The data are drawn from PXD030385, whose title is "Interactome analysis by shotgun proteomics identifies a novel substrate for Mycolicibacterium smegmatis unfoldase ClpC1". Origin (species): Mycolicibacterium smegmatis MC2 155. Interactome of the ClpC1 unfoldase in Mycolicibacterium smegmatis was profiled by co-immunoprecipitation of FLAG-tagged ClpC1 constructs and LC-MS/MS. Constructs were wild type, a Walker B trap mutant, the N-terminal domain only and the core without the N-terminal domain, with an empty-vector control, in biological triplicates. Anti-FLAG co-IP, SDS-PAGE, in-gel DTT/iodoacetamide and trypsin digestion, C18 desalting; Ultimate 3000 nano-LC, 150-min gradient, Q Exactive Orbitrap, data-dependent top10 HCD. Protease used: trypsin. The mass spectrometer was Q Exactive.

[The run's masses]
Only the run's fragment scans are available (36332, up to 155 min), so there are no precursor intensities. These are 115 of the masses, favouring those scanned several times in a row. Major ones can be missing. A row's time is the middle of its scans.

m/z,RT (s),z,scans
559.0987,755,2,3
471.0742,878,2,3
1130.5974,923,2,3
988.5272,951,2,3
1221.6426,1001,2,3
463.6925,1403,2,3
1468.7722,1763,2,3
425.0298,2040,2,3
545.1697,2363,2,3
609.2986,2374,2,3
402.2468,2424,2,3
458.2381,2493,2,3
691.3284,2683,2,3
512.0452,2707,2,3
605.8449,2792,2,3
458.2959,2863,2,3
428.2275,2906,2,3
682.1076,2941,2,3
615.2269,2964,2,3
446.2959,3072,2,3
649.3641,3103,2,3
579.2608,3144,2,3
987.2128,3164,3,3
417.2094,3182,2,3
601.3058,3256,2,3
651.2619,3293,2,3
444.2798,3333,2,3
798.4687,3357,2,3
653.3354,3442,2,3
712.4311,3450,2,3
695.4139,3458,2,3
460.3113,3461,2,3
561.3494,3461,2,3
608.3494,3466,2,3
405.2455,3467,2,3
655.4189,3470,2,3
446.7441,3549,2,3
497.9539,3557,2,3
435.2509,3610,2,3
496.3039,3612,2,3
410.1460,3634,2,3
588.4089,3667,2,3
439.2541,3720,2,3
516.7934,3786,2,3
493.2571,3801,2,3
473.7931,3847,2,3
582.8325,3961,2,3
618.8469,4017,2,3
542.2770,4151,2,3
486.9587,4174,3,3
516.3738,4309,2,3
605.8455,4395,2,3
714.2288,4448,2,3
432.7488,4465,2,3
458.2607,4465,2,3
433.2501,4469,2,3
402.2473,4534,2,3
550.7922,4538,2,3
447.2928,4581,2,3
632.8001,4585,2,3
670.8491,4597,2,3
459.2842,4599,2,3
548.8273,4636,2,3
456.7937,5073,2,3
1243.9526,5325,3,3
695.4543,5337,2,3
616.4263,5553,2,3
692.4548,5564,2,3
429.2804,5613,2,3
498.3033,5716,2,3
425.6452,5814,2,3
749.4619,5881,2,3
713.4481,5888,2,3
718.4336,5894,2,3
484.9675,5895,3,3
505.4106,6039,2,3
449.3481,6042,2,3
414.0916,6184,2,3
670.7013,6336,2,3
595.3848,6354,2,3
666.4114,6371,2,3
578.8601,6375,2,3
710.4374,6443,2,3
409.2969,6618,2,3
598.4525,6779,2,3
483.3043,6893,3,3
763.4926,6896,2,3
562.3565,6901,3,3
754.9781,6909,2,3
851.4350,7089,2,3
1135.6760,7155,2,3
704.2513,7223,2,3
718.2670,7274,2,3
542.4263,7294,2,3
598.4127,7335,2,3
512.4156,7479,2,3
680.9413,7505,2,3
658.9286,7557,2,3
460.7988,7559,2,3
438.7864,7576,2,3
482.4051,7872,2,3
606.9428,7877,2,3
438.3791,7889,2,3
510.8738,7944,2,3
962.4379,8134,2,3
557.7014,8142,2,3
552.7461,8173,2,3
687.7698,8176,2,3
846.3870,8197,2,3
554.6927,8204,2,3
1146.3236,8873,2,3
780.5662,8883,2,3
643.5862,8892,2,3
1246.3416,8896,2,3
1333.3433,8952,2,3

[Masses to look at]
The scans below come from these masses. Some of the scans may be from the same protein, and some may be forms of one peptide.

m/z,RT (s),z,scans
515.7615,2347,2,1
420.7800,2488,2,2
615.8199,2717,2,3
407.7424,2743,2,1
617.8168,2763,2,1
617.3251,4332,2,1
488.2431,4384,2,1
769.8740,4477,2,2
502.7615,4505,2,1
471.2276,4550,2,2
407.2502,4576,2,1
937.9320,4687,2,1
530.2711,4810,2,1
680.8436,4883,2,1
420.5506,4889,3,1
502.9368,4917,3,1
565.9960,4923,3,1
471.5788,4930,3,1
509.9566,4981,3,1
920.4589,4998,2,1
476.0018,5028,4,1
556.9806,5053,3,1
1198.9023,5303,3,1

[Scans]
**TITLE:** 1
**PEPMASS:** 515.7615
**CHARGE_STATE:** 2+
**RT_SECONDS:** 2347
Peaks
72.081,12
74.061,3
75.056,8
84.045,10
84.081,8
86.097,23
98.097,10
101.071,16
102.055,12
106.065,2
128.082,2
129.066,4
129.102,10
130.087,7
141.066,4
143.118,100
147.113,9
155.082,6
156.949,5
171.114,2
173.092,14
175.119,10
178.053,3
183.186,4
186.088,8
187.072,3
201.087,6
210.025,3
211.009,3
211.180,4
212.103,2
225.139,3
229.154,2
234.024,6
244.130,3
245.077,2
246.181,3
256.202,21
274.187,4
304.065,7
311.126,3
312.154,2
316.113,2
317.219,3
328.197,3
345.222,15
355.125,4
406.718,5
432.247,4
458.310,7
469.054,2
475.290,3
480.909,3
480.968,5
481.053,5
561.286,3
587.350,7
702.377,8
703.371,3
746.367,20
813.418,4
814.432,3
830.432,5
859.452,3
Interpreted peaks: imm(V) (72.08), imm(E-H2O) (84.05), imm(L/I) (86.10), imm(Q) (101.07), imm(E) (102.06), a2 (173.09), y1 (175.12), b2 (201.09), y2 (274.19), y3-NH3 (328.20), y3 (345.22), y7-H2O 2+ (406.72), y4 (458.31), y5 (587.35), y6 (702.38), y7-NH3 (813.42), y7 (830.43)
Matches: {"AEQDELAVR": 0.99}
From: Probable acetyl-CoA acetyltransferase (MSMEG_1896, A0QTM4)

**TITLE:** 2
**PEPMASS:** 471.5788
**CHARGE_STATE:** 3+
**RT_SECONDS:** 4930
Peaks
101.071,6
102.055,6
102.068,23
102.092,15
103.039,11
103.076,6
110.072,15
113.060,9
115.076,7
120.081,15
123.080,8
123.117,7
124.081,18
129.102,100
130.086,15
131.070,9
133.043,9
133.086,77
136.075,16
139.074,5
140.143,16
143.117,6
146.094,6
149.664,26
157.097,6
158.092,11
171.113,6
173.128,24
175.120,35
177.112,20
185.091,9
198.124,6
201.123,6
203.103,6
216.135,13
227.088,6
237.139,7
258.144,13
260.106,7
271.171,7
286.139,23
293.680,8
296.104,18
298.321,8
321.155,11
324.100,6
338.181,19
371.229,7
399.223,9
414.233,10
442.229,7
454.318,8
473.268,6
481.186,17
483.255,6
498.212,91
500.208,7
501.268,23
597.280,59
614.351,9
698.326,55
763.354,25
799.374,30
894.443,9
Interpreted peaks: imm(C(cam)) (133.04), imm(Y) (136.08), y1-NH3 (158.09), y1 (175.12), b2-H2O (198.12), b2 (216.14), internal-N[+0.9840]GL (286.14), y2-NH3 (321.16), y2 (338.18), internal-N[+0.9840]GLL (399.22), internal-KN[+0.9840]GL (414.23), a5 (473.27), y3-NH3 (481.19), b5-H2O (483.26), y3 (498.21), b5 (501.27), y4 (597.28), b6 (614.35), y5 (698.33), y6 (799.37), y7-H2O (894.44)
Matches: {"SKN[+0.9840]GLLTTVC[+57.0215]YR": 0.90}
From: Glycerol kinase (glpK, I7FVN6)

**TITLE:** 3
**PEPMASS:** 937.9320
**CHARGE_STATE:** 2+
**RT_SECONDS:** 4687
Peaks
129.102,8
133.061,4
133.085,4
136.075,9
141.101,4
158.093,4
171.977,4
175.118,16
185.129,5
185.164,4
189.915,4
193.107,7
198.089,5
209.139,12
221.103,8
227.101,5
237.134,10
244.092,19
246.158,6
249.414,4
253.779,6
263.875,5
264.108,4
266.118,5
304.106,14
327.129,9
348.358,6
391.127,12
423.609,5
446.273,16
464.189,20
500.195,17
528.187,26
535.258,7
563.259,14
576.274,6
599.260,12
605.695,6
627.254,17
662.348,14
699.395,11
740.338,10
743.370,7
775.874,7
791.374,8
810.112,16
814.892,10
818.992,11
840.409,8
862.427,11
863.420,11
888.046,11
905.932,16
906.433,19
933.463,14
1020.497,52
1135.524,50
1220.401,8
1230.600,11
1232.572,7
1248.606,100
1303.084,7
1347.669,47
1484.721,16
Interpreted peaks: y1-NH3 (158.09), y1 (175.12), internal-LA (185.13), internal-HV-CO (209.14), internal-HV (237.13), b2 (244.09), y2 (246.16), b3-CH4SO (327.13), b3 (391.13), y4 (446.27), b4-CH4SO (464.19), a4 (500.20), b4 (528.19), b5-CH4SO (563.26), a5 (599.26), b5 (627.25), y6 (662.35), b6 (740.34), y8 (862.43), p-CH4SO 2+ (905.93), p-CH4SO 2+ M+1 (906.43), y9 (933.46), y10 (1020.50), y11 (1135.52), y12-H2O (1230.60), y12 (1248.61), y13 (1347.67), y14 (1484.72)
Matches: {"DQM[+15.9949]HVIDSAAESESLAR": 0.99}
From: Glycerol kinase (glpK, I7FVN6)

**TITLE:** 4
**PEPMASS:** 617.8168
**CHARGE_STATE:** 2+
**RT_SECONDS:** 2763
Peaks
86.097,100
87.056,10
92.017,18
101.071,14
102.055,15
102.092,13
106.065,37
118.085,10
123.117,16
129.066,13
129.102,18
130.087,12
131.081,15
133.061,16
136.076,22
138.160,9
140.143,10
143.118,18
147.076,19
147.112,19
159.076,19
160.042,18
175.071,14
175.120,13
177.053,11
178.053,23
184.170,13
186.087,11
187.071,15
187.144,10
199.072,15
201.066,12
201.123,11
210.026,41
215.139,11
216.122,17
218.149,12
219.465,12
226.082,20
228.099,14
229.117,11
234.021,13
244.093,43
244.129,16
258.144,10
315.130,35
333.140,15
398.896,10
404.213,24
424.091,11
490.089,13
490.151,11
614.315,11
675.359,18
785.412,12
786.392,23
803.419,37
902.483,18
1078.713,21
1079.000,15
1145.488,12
Interpreted peaks: imm(L/I) (86.10), imm(Q) (101.07), y1-H2O (129.10), y1-NH3 (130.09), a2 (147.08), y1 (147.11), b2 (175.07), y2-NH3 (201.12), y2 (218.15), b3-H2O (244.09), internal-SAV (258.14), b4-H2O (315.13), b4 (333.14), y4 (404.21), y7 (675.36), y8-H2O (785.41), y8-NH3 (786.39), y8 (803.42), y9 (902.48)
Matches: {"SSSAVQSALN[+0.9840]AAK": 0.95}
From: Glycerol kinase (glpK, I7FVN6)

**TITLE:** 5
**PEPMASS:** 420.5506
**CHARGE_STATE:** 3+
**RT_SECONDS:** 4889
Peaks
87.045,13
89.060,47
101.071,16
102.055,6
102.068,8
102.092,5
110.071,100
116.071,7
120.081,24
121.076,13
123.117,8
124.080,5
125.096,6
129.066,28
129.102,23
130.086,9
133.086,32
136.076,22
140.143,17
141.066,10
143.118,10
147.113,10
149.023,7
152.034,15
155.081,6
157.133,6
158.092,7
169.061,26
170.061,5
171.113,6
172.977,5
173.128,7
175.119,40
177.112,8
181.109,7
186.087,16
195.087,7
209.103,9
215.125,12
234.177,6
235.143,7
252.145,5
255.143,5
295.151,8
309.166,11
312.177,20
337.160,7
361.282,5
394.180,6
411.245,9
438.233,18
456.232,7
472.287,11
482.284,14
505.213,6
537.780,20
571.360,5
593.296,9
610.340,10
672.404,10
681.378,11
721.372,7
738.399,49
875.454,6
Interpreted peaks: imm(Q) (101.07), imm(H) (110.07), internal-GA (129.07), internal-AV-CO (143.12), a2 (158.09), b2-NH3 (169.06), internal-AV (171.11), y1 (175.12), internal-AH-CO (181.11), b2 (186.09), internal-HG (195.09), internal-AH (209.10), y2-NH3 (295.15), y2 (312.18), internal-GAAH (337.16), internal-HGAQ (394.18), y3 (411.25), y8 2+ (438.23), y4 (482.28), b6-NH3 (505.21), y11 2+ (537.78), y12-NH3 2+ (593.30), y5 (610.34), y6 (681.38), y7-NH3 (721.37), y7 (738.40), y8 (875.45)
Matches: {"GQGAAHGAQAVHR": 0.99}
From: Large ribosomal subunit protein uL3 (rplC, A0QSD1)

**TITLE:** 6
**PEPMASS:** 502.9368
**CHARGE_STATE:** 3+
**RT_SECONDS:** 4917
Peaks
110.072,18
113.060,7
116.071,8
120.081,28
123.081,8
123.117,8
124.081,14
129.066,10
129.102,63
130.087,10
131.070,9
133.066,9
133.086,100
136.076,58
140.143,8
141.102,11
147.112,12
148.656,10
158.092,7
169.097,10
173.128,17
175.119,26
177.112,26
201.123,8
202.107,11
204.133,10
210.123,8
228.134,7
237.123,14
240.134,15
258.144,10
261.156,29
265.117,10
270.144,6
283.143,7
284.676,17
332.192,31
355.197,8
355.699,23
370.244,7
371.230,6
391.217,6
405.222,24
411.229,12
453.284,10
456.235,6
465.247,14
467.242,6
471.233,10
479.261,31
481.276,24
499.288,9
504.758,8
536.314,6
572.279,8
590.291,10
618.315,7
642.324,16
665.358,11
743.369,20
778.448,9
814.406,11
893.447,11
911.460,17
Interpreted peaks: imm(F) (120.08), y1-H2O (129.10), y1-NH3 (130.09), imm(Y) (136.08), y1 (147.11), y2 (204.13), y5 2+ (240.13), b2 (258.14), y3 (261.16), internal-PAT (270.14), y4 (332.19), internal-KAGL (370.24), y9 2+ (456.24), y5 (479.26), b5-H2O (481.28), b5 (499.29), y10 2+ (504.76), y6 (642.32), y7 (743.37), y8 (814.41), y9-H2O (893.45), y9 (911.46)
Matches: {"EKAGLPPATYFAGGK": 0.99}
From: Glycerol kinase (glpK, I7FVN6)

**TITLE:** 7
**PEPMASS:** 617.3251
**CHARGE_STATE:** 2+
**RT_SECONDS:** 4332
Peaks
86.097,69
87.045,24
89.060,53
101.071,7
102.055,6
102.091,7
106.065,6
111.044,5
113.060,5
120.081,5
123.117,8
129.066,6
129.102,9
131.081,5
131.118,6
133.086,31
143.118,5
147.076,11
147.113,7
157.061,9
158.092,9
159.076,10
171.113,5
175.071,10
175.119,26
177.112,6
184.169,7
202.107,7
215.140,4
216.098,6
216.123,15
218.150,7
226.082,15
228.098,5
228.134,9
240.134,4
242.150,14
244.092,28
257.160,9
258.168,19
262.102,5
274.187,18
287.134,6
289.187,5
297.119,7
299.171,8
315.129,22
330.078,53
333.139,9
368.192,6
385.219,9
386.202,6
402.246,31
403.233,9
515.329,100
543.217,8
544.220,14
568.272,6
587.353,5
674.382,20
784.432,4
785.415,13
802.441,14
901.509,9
Compared with scan 4, the neutral mass is about 0.98 Da lighter. Shared peaks include scan 4's b2, b4, y1 and y2. Shifted by that mass: scan 4's y4 to 403.23, y7 to 674.38, y8 to 802.44, y9 to 901.51.
Interpreted peaks: imm(L/I) (86.10), imm(Q) (101.07), y1-H2O (129.10), a2 (147.08), y1 (147.11), b2-H2O (157.06), b2 (175.07), y2 (218.15), b3-H2O (244.09), b3 (262.10), internal-QSA (287.13), y3 (289.19), internal-AVQ (299.17), b4-H2O (315.13), b4 (333.14), y4-H2O (385.22), y4-NH3 (386.20), y4 (403.23), y6 (587.35), y7 (674.38), y8-H2O (784.43), y8-NH3 (785.42), y8 (802.44), y9 (901.51)
Matches: {"SSSAVQSALNAAK": 0.99}
From: Glycerol kinase (glpK, I7FVN6)

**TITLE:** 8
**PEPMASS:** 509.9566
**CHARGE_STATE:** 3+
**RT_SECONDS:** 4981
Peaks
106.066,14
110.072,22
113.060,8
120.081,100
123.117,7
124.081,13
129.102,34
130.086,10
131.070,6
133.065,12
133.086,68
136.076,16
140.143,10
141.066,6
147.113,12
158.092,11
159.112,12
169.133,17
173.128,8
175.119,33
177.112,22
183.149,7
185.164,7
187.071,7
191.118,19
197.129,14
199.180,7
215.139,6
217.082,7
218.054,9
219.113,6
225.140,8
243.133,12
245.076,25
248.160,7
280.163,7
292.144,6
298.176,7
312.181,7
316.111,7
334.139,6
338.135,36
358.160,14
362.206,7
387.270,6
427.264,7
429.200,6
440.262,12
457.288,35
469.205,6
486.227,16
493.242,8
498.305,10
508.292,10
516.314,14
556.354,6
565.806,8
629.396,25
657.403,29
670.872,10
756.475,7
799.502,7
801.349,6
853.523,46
Interpreted peaks: imm(F) (120.08), y1-NH3 (158.09), y1 (175.12), a2 (191.12), b2 (219.11), internal-PVT-H2O (280.16), internal-PVT (298.18), internal-ADE (316.11), b3 (334.14), internal-DEL (358.16), y8 2+ (427.26), internal-ADEL (429.20), y4-NH3 (440.26), y4 (457.29), y5 (556.35), y6 (657.40), y7 (756.48), y8 (853.52)
Matches: {"FADELVPVTVPGKR": 0.99}
From: Probable acetyl-CoA acetyltransferase (MSMEG_1896, A0QTM4)

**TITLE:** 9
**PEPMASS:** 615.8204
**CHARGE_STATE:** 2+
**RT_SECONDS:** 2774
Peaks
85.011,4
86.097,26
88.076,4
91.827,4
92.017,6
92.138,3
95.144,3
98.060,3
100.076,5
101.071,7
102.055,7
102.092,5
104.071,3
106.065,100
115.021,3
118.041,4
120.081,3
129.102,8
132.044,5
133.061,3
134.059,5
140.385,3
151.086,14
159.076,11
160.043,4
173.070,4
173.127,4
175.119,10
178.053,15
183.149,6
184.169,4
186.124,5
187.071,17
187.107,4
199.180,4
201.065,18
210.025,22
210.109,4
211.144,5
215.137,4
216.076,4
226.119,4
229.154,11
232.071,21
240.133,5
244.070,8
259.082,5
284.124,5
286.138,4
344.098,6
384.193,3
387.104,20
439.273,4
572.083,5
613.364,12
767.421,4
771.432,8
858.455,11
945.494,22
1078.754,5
Interpreted peaks: imm(L/I) (86.10), imm(E) (102.06), a2 (159.08), y1 (175.12), b2 (187.07), b3 (286.14), y5 (613.36), y7 (771.43), y8 (858.46), y9 (945.49)
Matches: {"DAVSSSAPELVR": 0.99}
From: Tryptophan synthase alpha chain (trpA, I7FLJ2)

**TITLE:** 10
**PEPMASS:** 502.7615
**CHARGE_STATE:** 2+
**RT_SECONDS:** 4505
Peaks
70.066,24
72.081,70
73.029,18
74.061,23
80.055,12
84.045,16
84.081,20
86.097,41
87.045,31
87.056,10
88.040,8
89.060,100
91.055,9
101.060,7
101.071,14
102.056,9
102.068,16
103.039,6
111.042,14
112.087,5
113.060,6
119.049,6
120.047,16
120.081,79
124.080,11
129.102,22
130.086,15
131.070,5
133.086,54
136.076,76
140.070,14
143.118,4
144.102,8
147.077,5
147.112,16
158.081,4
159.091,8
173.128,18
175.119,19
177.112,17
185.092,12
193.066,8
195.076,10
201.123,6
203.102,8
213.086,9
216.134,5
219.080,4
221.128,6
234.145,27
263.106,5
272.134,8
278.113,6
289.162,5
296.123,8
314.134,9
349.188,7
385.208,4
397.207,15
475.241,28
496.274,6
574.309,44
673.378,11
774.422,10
Interpreted peaks: imm(V) (72.08), imm(T) (74.06), imm(E-H2O) (84.05), imm(N) (87.06), a1 (102.06), imm(R-NH3) (112.09), imm(W) (159.09), y1 (175.12), a2 (203.10), b2-H2O (213.09), y2-NH3 (272.13), y2 (289.16), b3-H2O (314.13), y3 (475.24), y4 (574.31), y5 (673.38), y6 (774.42)
Matches: {"ETTVVWNR": 0.99}
From: Glycerol kinase (glpK, I7FVN6)

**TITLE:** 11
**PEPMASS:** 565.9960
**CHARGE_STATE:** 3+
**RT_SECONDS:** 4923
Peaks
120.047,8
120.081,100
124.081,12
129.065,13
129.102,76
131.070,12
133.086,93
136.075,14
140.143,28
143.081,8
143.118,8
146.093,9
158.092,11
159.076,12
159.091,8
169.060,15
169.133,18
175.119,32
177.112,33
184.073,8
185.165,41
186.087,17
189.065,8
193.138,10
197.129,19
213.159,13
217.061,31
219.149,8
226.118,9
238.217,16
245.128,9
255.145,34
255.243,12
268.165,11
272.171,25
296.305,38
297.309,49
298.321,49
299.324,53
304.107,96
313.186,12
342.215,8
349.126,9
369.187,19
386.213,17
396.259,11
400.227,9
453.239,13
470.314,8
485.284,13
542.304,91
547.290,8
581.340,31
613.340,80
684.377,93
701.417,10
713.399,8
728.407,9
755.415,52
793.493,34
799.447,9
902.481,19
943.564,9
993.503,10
Interpreted peaks: imm(F) (120.08), internal-AG (129.07), internal-AA (143.08), y1-NH3 (158.09), internal-PV-CO (169.13), y1 (175.12), a2 (185.17), internal-GQ (186.09), internal-PV (197.13), b2 (213.16), y2-NH3 (255.15), internal-PVA (268.17), y2 (272.17), y3-NH3 (369.19), y3 (386.21), internal-KPVA (396.26), y4 (485.28), y5 (542.30), y6 (613.34), y7 (684.38), y8 (755.42), b8 (793.49), y9 (902.48)
Matches: {"VIKPVAGQFAAAGVNPR as its M+1 isotope": 0.99}
From: Large ribosomal subunit protein uL3 (rplC, A0QSD1)

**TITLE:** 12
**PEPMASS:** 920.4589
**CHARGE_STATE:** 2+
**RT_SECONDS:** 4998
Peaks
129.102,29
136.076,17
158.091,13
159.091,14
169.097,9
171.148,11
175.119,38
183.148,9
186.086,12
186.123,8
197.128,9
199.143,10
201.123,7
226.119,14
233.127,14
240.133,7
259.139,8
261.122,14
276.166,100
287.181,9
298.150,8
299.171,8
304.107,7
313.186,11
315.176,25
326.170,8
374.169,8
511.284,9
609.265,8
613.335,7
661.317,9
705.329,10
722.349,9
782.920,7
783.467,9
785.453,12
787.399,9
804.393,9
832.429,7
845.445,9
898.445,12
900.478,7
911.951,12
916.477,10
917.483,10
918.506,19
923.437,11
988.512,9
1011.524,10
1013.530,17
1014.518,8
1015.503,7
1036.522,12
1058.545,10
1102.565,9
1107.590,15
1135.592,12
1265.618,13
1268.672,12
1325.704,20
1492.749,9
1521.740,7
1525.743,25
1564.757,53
Interpreted peaks: imm(Y) (136.08), y1-NH3 (158.09), imm(W) (159.09), y1 (175.12), internal-NA (186.09), internal-PY-CO (233.13), y2-NH3 (259.14), internal-PY (261.12), y2 (276.17), a3 (287.18), b3-NH3 (298.15), internal-NAI (299.17), b3 (315.18), y3-NH3 (374.17), internal-PYYNA (609.27), y5 (705.33), internal-PYYNAI (722.35), y6 (804.39), y13-H2O 2+ (832.43), p-NH3 2+ (911.95), y7 (917.48), b8 (923.44), y8 (988.51), b9 (1036.52), y9 (1102.57), a10 (1107.59), b10 (1135.59), y10 (1265.62), y12 (1525.74), b13 (1564.76)
Matches: {"TGRPYYNAIVWQDTR": 0.99}
From: Glycerol kinase (glpK, I7FVN6)

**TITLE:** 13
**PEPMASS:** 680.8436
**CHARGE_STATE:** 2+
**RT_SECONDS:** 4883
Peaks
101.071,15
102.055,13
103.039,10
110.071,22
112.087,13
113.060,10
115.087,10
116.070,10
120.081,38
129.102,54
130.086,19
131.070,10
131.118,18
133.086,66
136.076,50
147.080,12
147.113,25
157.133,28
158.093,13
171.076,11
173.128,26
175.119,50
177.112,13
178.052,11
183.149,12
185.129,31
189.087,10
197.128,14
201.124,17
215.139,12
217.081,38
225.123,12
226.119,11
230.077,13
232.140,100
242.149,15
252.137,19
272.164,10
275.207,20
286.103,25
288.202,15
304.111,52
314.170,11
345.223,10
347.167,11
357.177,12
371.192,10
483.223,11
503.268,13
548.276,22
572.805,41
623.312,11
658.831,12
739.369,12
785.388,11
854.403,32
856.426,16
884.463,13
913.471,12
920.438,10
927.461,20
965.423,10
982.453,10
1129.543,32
Interpreted peaks: imm(R-NH3) (112.09), y1-NH3 (158.09), y1 (175.12), a2 (189.09), b2 (217.08), y2 (232.14), b3-H2O (286.10), b3 (304.11), y3 (347.17), internal-AALD (371.19), y4 (503.27), y11 2+ (572.81), y7-NH3 (785.39), y8-NH3 (856.43), y9-NH3 (927.46), b11 (1129.54)
Matches: {"TDSIAAALDRDGR": 0.99}
From: Glycerol kinase (glpK, I7FVN6)

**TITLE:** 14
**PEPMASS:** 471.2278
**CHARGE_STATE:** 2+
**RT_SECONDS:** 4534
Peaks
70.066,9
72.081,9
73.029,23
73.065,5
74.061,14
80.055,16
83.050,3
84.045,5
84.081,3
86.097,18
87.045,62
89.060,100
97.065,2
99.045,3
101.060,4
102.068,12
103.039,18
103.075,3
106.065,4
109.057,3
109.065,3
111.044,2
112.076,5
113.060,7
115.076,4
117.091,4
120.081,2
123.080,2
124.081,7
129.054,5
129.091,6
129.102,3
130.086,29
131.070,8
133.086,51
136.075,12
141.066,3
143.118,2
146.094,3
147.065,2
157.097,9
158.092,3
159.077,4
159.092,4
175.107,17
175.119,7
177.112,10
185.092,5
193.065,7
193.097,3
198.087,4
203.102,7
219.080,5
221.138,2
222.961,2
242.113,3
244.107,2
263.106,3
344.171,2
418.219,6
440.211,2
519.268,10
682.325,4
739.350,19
Interpreted peaks: a1 (74.06), imm(Y) (136.08), y1-NH3 (158.09), imm(W) (159.09), a2 (175.11), y1 (175.12), b2-H2O (185.09), b2 (203.10), b3-H2O (242.11), y2-NH3 (344.17), y3 (418.22), y4 (519.27), y5 (682.33), y6 (739.35)
Matches: {"TTGYTGWR": 0.99}
From: Glycerol kinase (glpK, I7FVN6)

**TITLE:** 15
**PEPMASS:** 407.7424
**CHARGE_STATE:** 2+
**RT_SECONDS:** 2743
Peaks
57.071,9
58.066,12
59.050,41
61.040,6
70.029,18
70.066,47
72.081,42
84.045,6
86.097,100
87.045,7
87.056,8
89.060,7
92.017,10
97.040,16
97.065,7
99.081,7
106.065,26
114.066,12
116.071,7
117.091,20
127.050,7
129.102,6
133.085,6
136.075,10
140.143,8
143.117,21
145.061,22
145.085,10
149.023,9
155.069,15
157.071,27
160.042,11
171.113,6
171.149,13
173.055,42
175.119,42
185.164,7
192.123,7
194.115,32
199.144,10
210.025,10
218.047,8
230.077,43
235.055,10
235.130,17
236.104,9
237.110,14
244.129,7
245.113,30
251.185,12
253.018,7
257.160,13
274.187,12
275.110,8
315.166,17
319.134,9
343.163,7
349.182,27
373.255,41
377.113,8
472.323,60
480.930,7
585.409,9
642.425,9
Interpreted peaks: imm(V) (72.08), imm(L/I) (86.10), a2 (145.06), b2 (173.06), y1 (175.12), b3 (230.08), y2-NH3 (257.16), y2 (274.19), a4 (315.17), b4 (343.16), y3 (373.26), y4 (472.32), y5 (585.41), y6 (642.43)
Matches: {"N[+0.9840]GGLVVVR": 0.98}
From: Large ribosomal subunit protein uL3 (rplC, A0QSD1)

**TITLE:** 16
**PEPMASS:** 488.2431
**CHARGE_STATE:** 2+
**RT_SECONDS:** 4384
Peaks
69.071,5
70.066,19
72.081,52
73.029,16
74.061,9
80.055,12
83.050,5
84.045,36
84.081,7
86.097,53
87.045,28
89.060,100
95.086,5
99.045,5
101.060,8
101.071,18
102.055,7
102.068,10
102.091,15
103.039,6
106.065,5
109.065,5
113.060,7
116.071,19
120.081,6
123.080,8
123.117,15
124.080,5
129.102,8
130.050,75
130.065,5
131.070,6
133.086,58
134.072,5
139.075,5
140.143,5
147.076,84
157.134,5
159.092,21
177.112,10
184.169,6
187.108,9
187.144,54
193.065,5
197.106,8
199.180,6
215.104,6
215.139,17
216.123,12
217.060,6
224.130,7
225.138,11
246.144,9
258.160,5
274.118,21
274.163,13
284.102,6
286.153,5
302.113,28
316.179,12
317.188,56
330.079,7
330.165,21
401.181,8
Interpreted peaks: imm(V) (72.08), a1 (74.06), imm(Q-NH3) (84.05), imm(L/I) (86.10), imm(Q) (101.07), y1-NH3 (130.05), y1 (147.08), imm(W) (159.09), a2 (187.14), b2 (215.14), y2 (246.14), b3 (330.17), internal-DWV (401.18)
Matches: {"TLDWVDVQ": 0.90}
From: Glycerol kinase (glpK, I7FVN6)

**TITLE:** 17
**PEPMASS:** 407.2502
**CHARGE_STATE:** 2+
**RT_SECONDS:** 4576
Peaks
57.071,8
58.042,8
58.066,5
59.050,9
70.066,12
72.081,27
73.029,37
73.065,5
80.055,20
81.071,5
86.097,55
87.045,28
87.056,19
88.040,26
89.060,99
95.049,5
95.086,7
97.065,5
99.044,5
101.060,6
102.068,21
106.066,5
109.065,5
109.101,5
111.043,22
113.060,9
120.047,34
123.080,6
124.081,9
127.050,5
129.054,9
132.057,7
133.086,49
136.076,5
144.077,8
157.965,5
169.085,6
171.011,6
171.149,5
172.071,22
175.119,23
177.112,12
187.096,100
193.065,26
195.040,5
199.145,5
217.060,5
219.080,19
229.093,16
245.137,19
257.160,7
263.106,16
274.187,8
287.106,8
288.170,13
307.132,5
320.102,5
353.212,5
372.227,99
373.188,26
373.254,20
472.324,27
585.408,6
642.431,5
Compared with scan 15, this peptide measures about 0.98 Da lighter. The peaks in common include that scan's y1, y2, y3, y4, y5 and y6. Shifted by that mass: that scan's b2 to 172.07, b3 to 229.09.
Interpreted peaks: imm(V) (72.08), imm(L/I) (86.10), a1 (87.06), a2 (144.08), b2 (172.07), y1 (175.12), b3 (229.09), y2-NH3 (257.16), y2 (274.19), y3 (373.25), y4 (472.32), y5 (585.41), y6 (642.43)
Matches: {"NGGLVVVR": 0.99}
From: Large ribosomal subunit protein uL3 (rplC, A0QSD1)

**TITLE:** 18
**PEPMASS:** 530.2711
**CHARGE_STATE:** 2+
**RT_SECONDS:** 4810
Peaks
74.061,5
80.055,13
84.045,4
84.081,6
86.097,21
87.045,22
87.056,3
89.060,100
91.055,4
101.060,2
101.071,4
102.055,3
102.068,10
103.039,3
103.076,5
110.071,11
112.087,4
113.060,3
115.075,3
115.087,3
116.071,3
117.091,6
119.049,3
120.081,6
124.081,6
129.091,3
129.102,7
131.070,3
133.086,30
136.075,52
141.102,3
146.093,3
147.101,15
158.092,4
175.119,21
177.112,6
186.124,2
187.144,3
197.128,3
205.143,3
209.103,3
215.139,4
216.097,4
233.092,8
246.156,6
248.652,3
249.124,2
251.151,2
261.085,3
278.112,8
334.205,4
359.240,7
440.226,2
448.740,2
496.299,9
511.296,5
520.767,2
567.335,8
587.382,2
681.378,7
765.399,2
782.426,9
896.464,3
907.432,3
Interpreted peaks: imm(T) (74.06), imm(L/I) (86.10), imm(N) (87.06), imm(H) (110.07), imm(R-NH3) (112.09), imm(Y) (136.08), y1-NH3 (158.09), y1 (175.12), y2 (246.16), y4 2+ (248.65), b2-NH3 (261.09), b2 (278.11), y3 (359.24), y8-NH3 2+ (440.23), y8 2+ (448.74), y4 (496.30), y5 (567.34), y6 (681.38), y7-NH3 (765.40), y7 (782.43), y8 (896.46)
Matches: {"YNTNAHLAR": 0.99}
From: Glycerol kinase (glpK, I7FVN6)

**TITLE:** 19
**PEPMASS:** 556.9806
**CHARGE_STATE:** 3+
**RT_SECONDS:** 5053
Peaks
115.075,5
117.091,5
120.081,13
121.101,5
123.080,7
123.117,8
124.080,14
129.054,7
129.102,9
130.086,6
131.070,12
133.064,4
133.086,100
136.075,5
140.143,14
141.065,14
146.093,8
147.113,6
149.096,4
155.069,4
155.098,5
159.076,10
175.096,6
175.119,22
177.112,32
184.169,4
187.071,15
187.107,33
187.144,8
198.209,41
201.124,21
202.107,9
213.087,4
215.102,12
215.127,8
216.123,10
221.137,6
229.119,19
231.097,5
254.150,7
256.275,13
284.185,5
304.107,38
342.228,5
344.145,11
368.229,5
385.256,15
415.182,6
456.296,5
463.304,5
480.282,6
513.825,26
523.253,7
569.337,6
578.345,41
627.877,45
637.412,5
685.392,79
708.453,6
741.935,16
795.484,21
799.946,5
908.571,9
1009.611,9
Interpreted peaks: a2 (159.08), y1 (175.12), b2 (187.07), internal-DID (344.15), y3-NH3 (368.23), y3 (385.26), b4 (415.18), y8 2+ (463.30), y9 2+ (513.83), y10-H2O 2+ (569.34), y10 2+ (578.35), y11 2+ (627.88), y5-NH3 (637.41), y12 2+ (685.39), y6-NH3 (708.45), y13 2+ (741.94), y7-NH3 (795.48), y8-NH3 (908.57), y9-NH3 (1009.61)
Matches: {"ADIDVETLSALRPIR": 0.99}
From: Probable acetyl-CoA acetyltransferase (MSMEG_1896, A0QTM4)

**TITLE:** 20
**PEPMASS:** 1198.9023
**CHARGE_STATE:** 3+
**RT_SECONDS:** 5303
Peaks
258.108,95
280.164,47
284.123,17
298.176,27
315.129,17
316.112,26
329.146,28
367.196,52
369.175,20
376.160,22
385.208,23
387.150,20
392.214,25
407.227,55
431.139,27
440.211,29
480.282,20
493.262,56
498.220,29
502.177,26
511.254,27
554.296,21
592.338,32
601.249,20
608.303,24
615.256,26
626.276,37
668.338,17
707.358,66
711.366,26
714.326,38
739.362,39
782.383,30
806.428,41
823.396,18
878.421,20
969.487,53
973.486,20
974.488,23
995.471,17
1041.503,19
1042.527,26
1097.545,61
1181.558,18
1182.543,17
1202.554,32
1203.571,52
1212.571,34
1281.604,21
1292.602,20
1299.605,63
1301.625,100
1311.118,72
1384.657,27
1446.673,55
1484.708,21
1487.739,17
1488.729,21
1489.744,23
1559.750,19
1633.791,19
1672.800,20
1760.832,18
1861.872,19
Interpreted peaks: internal-GQE (315.13), internal-DEA (316.11), internal-DEAA (387.15), y4 (392.21), internal-DDEA (431.14), y5 (493.26), b6 (615.26), y7 (707.36), b7 (714.33), y8 (806.43), y9 (969.49), y11 (1097.55), y12 (1212.57), y13-H2O (1281.60), y13 (1299.61), y14 (1446.67), y15 (1559.75)
Matches: {"LDDEAAVAEYEVGQELTAEIFSDGAYVDVTGTSK as its M+2 isotope": 0.90}
From: Large ribosomal subunit protein uL3 (rplC, A0QSD1)

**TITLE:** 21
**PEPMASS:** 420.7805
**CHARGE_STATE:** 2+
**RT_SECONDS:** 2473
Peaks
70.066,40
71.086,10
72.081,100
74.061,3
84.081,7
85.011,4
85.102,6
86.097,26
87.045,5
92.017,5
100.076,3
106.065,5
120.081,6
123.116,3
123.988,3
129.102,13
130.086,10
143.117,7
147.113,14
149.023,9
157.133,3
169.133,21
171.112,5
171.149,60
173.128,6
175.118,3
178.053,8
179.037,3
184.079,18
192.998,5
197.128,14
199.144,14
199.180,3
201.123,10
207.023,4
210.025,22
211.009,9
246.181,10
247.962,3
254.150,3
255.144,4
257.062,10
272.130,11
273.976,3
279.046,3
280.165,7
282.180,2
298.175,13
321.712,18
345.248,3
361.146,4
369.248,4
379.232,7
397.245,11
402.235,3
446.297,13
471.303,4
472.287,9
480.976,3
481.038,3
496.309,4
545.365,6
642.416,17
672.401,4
Interpreted peaks: imm(P) (70.07), imm(V) (72.08), imm(T) (74.06), imm(K-NH3) (84.08), y1-H2O (129.10), y1-NH3 (130.09), y1 (147.11), internal-VP-CO (169.13), a2 (171.15), internal-VT-CO (173.13), internal-VP (197.13), b2 (199.14), internal-VT (201.12), y2 (246.18), internal-PVT-H2O (280.17), internal-PVT (298.18), y6 2+ (321.71), y3 (345.25), internal-VPVT (397.25), y4 (446.30), b5 (496.31), y5 (545.37), y6 (642.42)
Matches: {"VVPVTVVK": 0.99}
From: Large ribosomal subunit protein uL3 (rplC, A0QSD1)

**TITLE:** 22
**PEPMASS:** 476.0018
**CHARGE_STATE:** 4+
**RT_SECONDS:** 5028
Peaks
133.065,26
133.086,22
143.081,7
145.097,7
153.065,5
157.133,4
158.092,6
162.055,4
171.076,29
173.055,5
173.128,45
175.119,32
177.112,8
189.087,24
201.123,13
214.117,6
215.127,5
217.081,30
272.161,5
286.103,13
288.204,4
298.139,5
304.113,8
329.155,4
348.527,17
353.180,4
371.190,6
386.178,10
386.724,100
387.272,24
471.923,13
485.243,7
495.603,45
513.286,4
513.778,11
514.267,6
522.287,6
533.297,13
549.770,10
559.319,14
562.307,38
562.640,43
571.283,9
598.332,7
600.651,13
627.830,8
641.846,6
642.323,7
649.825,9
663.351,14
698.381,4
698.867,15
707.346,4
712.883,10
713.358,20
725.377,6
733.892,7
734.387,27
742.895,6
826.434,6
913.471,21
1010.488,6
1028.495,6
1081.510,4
Relative to scan 13, the neutral mass is about 540.31 Da heavier. The peaks in common include that scan's b2, b3 and y1.
Interpreted peaks: internal-AA (143.08), y1-NH3 (158.09), internal-DG (173.06), internal-SI-CO (173.13), y1 (175.12), a2 (189.09), internal-SI (201.12), internal-AAA (214.12), b2 (217.08), internal-SIA (272.16), b3-H2O (286.10), y2 (288.20), b3 (304.11), internal-RDG (329.16), y9 3+ (348.53), internal-AALD (371.19), internal-DGRG (386.18), y7 2+ (386.72), y3 (387.27), y13 3+ (471.92), y14 3+ (495.60), y9-H2O 2+ (513.29), y9-NH3 2+ (513.78), y9 2+ (522.29), y15 3+ (533.30), y5 (559.32), y16 3+ (562.31), y16 3+ M+1 (562.64), y10-NH3 2+ (571.28), y17 3+ (600.65), y11-NH3 2+ (627.83), y12-NH3 2+ (663.35), y13-NH3 2+ (698.87), b8-H2O (725.38), y14-H2O 2+ (733.89), y14-NH3 2+ (734.39), y14 2+ (742.90)
Matches: {"TDSIAAALDRDGRGDVIR": 0.99}
From: Glycerol kinase (glpK, I7FVN6)

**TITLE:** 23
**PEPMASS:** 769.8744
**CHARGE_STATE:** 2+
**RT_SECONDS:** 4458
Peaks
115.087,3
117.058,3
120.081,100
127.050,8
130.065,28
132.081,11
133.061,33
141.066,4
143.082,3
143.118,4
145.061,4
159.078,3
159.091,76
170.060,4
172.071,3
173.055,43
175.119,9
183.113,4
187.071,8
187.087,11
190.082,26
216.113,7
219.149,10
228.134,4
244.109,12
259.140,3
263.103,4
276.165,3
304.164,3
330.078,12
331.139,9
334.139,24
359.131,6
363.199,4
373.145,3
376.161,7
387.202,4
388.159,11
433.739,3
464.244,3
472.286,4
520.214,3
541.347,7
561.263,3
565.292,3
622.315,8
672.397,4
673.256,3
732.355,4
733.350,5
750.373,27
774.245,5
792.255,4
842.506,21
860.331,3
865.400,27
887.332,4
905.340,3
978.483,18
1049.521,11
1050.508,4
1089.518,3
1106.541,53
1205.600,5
Interpreted peaks: imm(F) (120.08), a2 (159.08), y1 (175.12), b2 (187.07), internal-VGA (228.13), y2-NH3 (259.14), internal-DF (263.10), y2 (276.17), internal-FVG (304.16), b3 (334.14), y3 (363.20), y4 (464.24), b6 (561.26), y5 (565.29), y6 (622.32), y7-H2O (732.36), y7-NH3 (733.35), y7 (750.37), y8 (865.40), y9 (978.48), y10 (1049.52), y11-NH3 (1089.52), y11 (1106.54), y12 (1205.60)
Matches: {"ADFVGAIDQGTTSTR": 0.99}
From: Glycerol kinase (glpK, I7FVN6)

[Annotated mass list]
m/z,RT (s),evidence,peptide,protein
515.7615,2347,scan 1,AEQDELAVR,Probable acetyl-CoA acetyltransferase (A0QTM4)
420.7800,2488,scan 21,VVPVTVVK,rplC
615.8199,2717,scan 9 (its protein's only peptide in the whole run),DAVSSSAPELVR,trpA (rests on one peptide)
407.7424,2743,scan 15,N[+0.9840]GGLVVVR,rplC
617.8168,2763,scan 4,SSSAVQSALN[+0.9840]AAK,glpK
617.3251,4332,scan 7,SSSAVQSALNAAK,glpK
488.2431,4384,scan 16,TLDWVDVQ,glpK
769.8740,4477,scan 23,ADFVGAIDQGTTSTR,glpK
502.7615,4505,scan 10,ETTVVWNR,glpK
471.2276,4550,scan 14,TTGYTGWR,glpK
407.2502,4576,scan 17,NGGLVVVR,rplC
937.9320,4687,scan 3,DQM[+15.9949]HVIDSAAESESLAR,glpK
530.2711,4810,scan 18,YNTNAHLAR,glpK
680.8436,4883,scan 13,TDSIAAALDRDGR,glpK
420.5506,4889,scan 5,GQGAAHGAQAVHR,rplC
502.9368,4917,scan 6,EKAGLPPATYFAGGK,glpK
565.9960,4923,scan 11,VIKPVAGQFAAAGVNPR as its M+1 isotope,rplC
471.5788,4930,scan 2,SKN[+0.9840]GLLTTVC[+57.0215]YR,glpK
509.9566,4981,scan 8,FADELVPVTVPGKR,Probable acetyl-CoA acetyltransferase (A0QTM4)
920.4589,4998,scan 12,TGRPYYNAIVWQDTR,glpK
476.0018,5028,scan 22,TDSIAAALDRDGRGDVIR,glpK
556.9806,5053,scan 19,ADIDVETLSALRPIR,Probable acetyl-CoA acetyltransferase (A0QTM4)
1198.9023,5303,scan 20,LDDEAAVAEYEVGQELTAEIFSDGAYVDVTGTSK as its M+2 isotope,rplC

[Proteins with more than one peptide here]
- Scans 1, 8 and 19: 3 peptides of Probable acetyl-CoA acetyltransferase (MSMEG_1896, A0QTM4). These scans cover residues 183-191, 205-218 and 233-247 of its 410 residues.
- Scans 2, 3, 4, 6, 7, 10, 12, 13, 14, 16, 18, 22 and 23: 12 peptides of Glycerol kinase (glpK, I7FVN6). These scans cover residues 2-16, 55-67, 83-90, 92-139, 285-296, 322-338, 374-382, 485-492 and 498-505 of its 505 residues.
- Scans 5, 11, 15, 17, 20 and 21: 5 peptides of Large ribosomal subunit protein uL3 (rplC, A0QSD1). These scans cover residues 23-30, 62-78, 86-119, 134-146 and 202-209 of its 217 residues.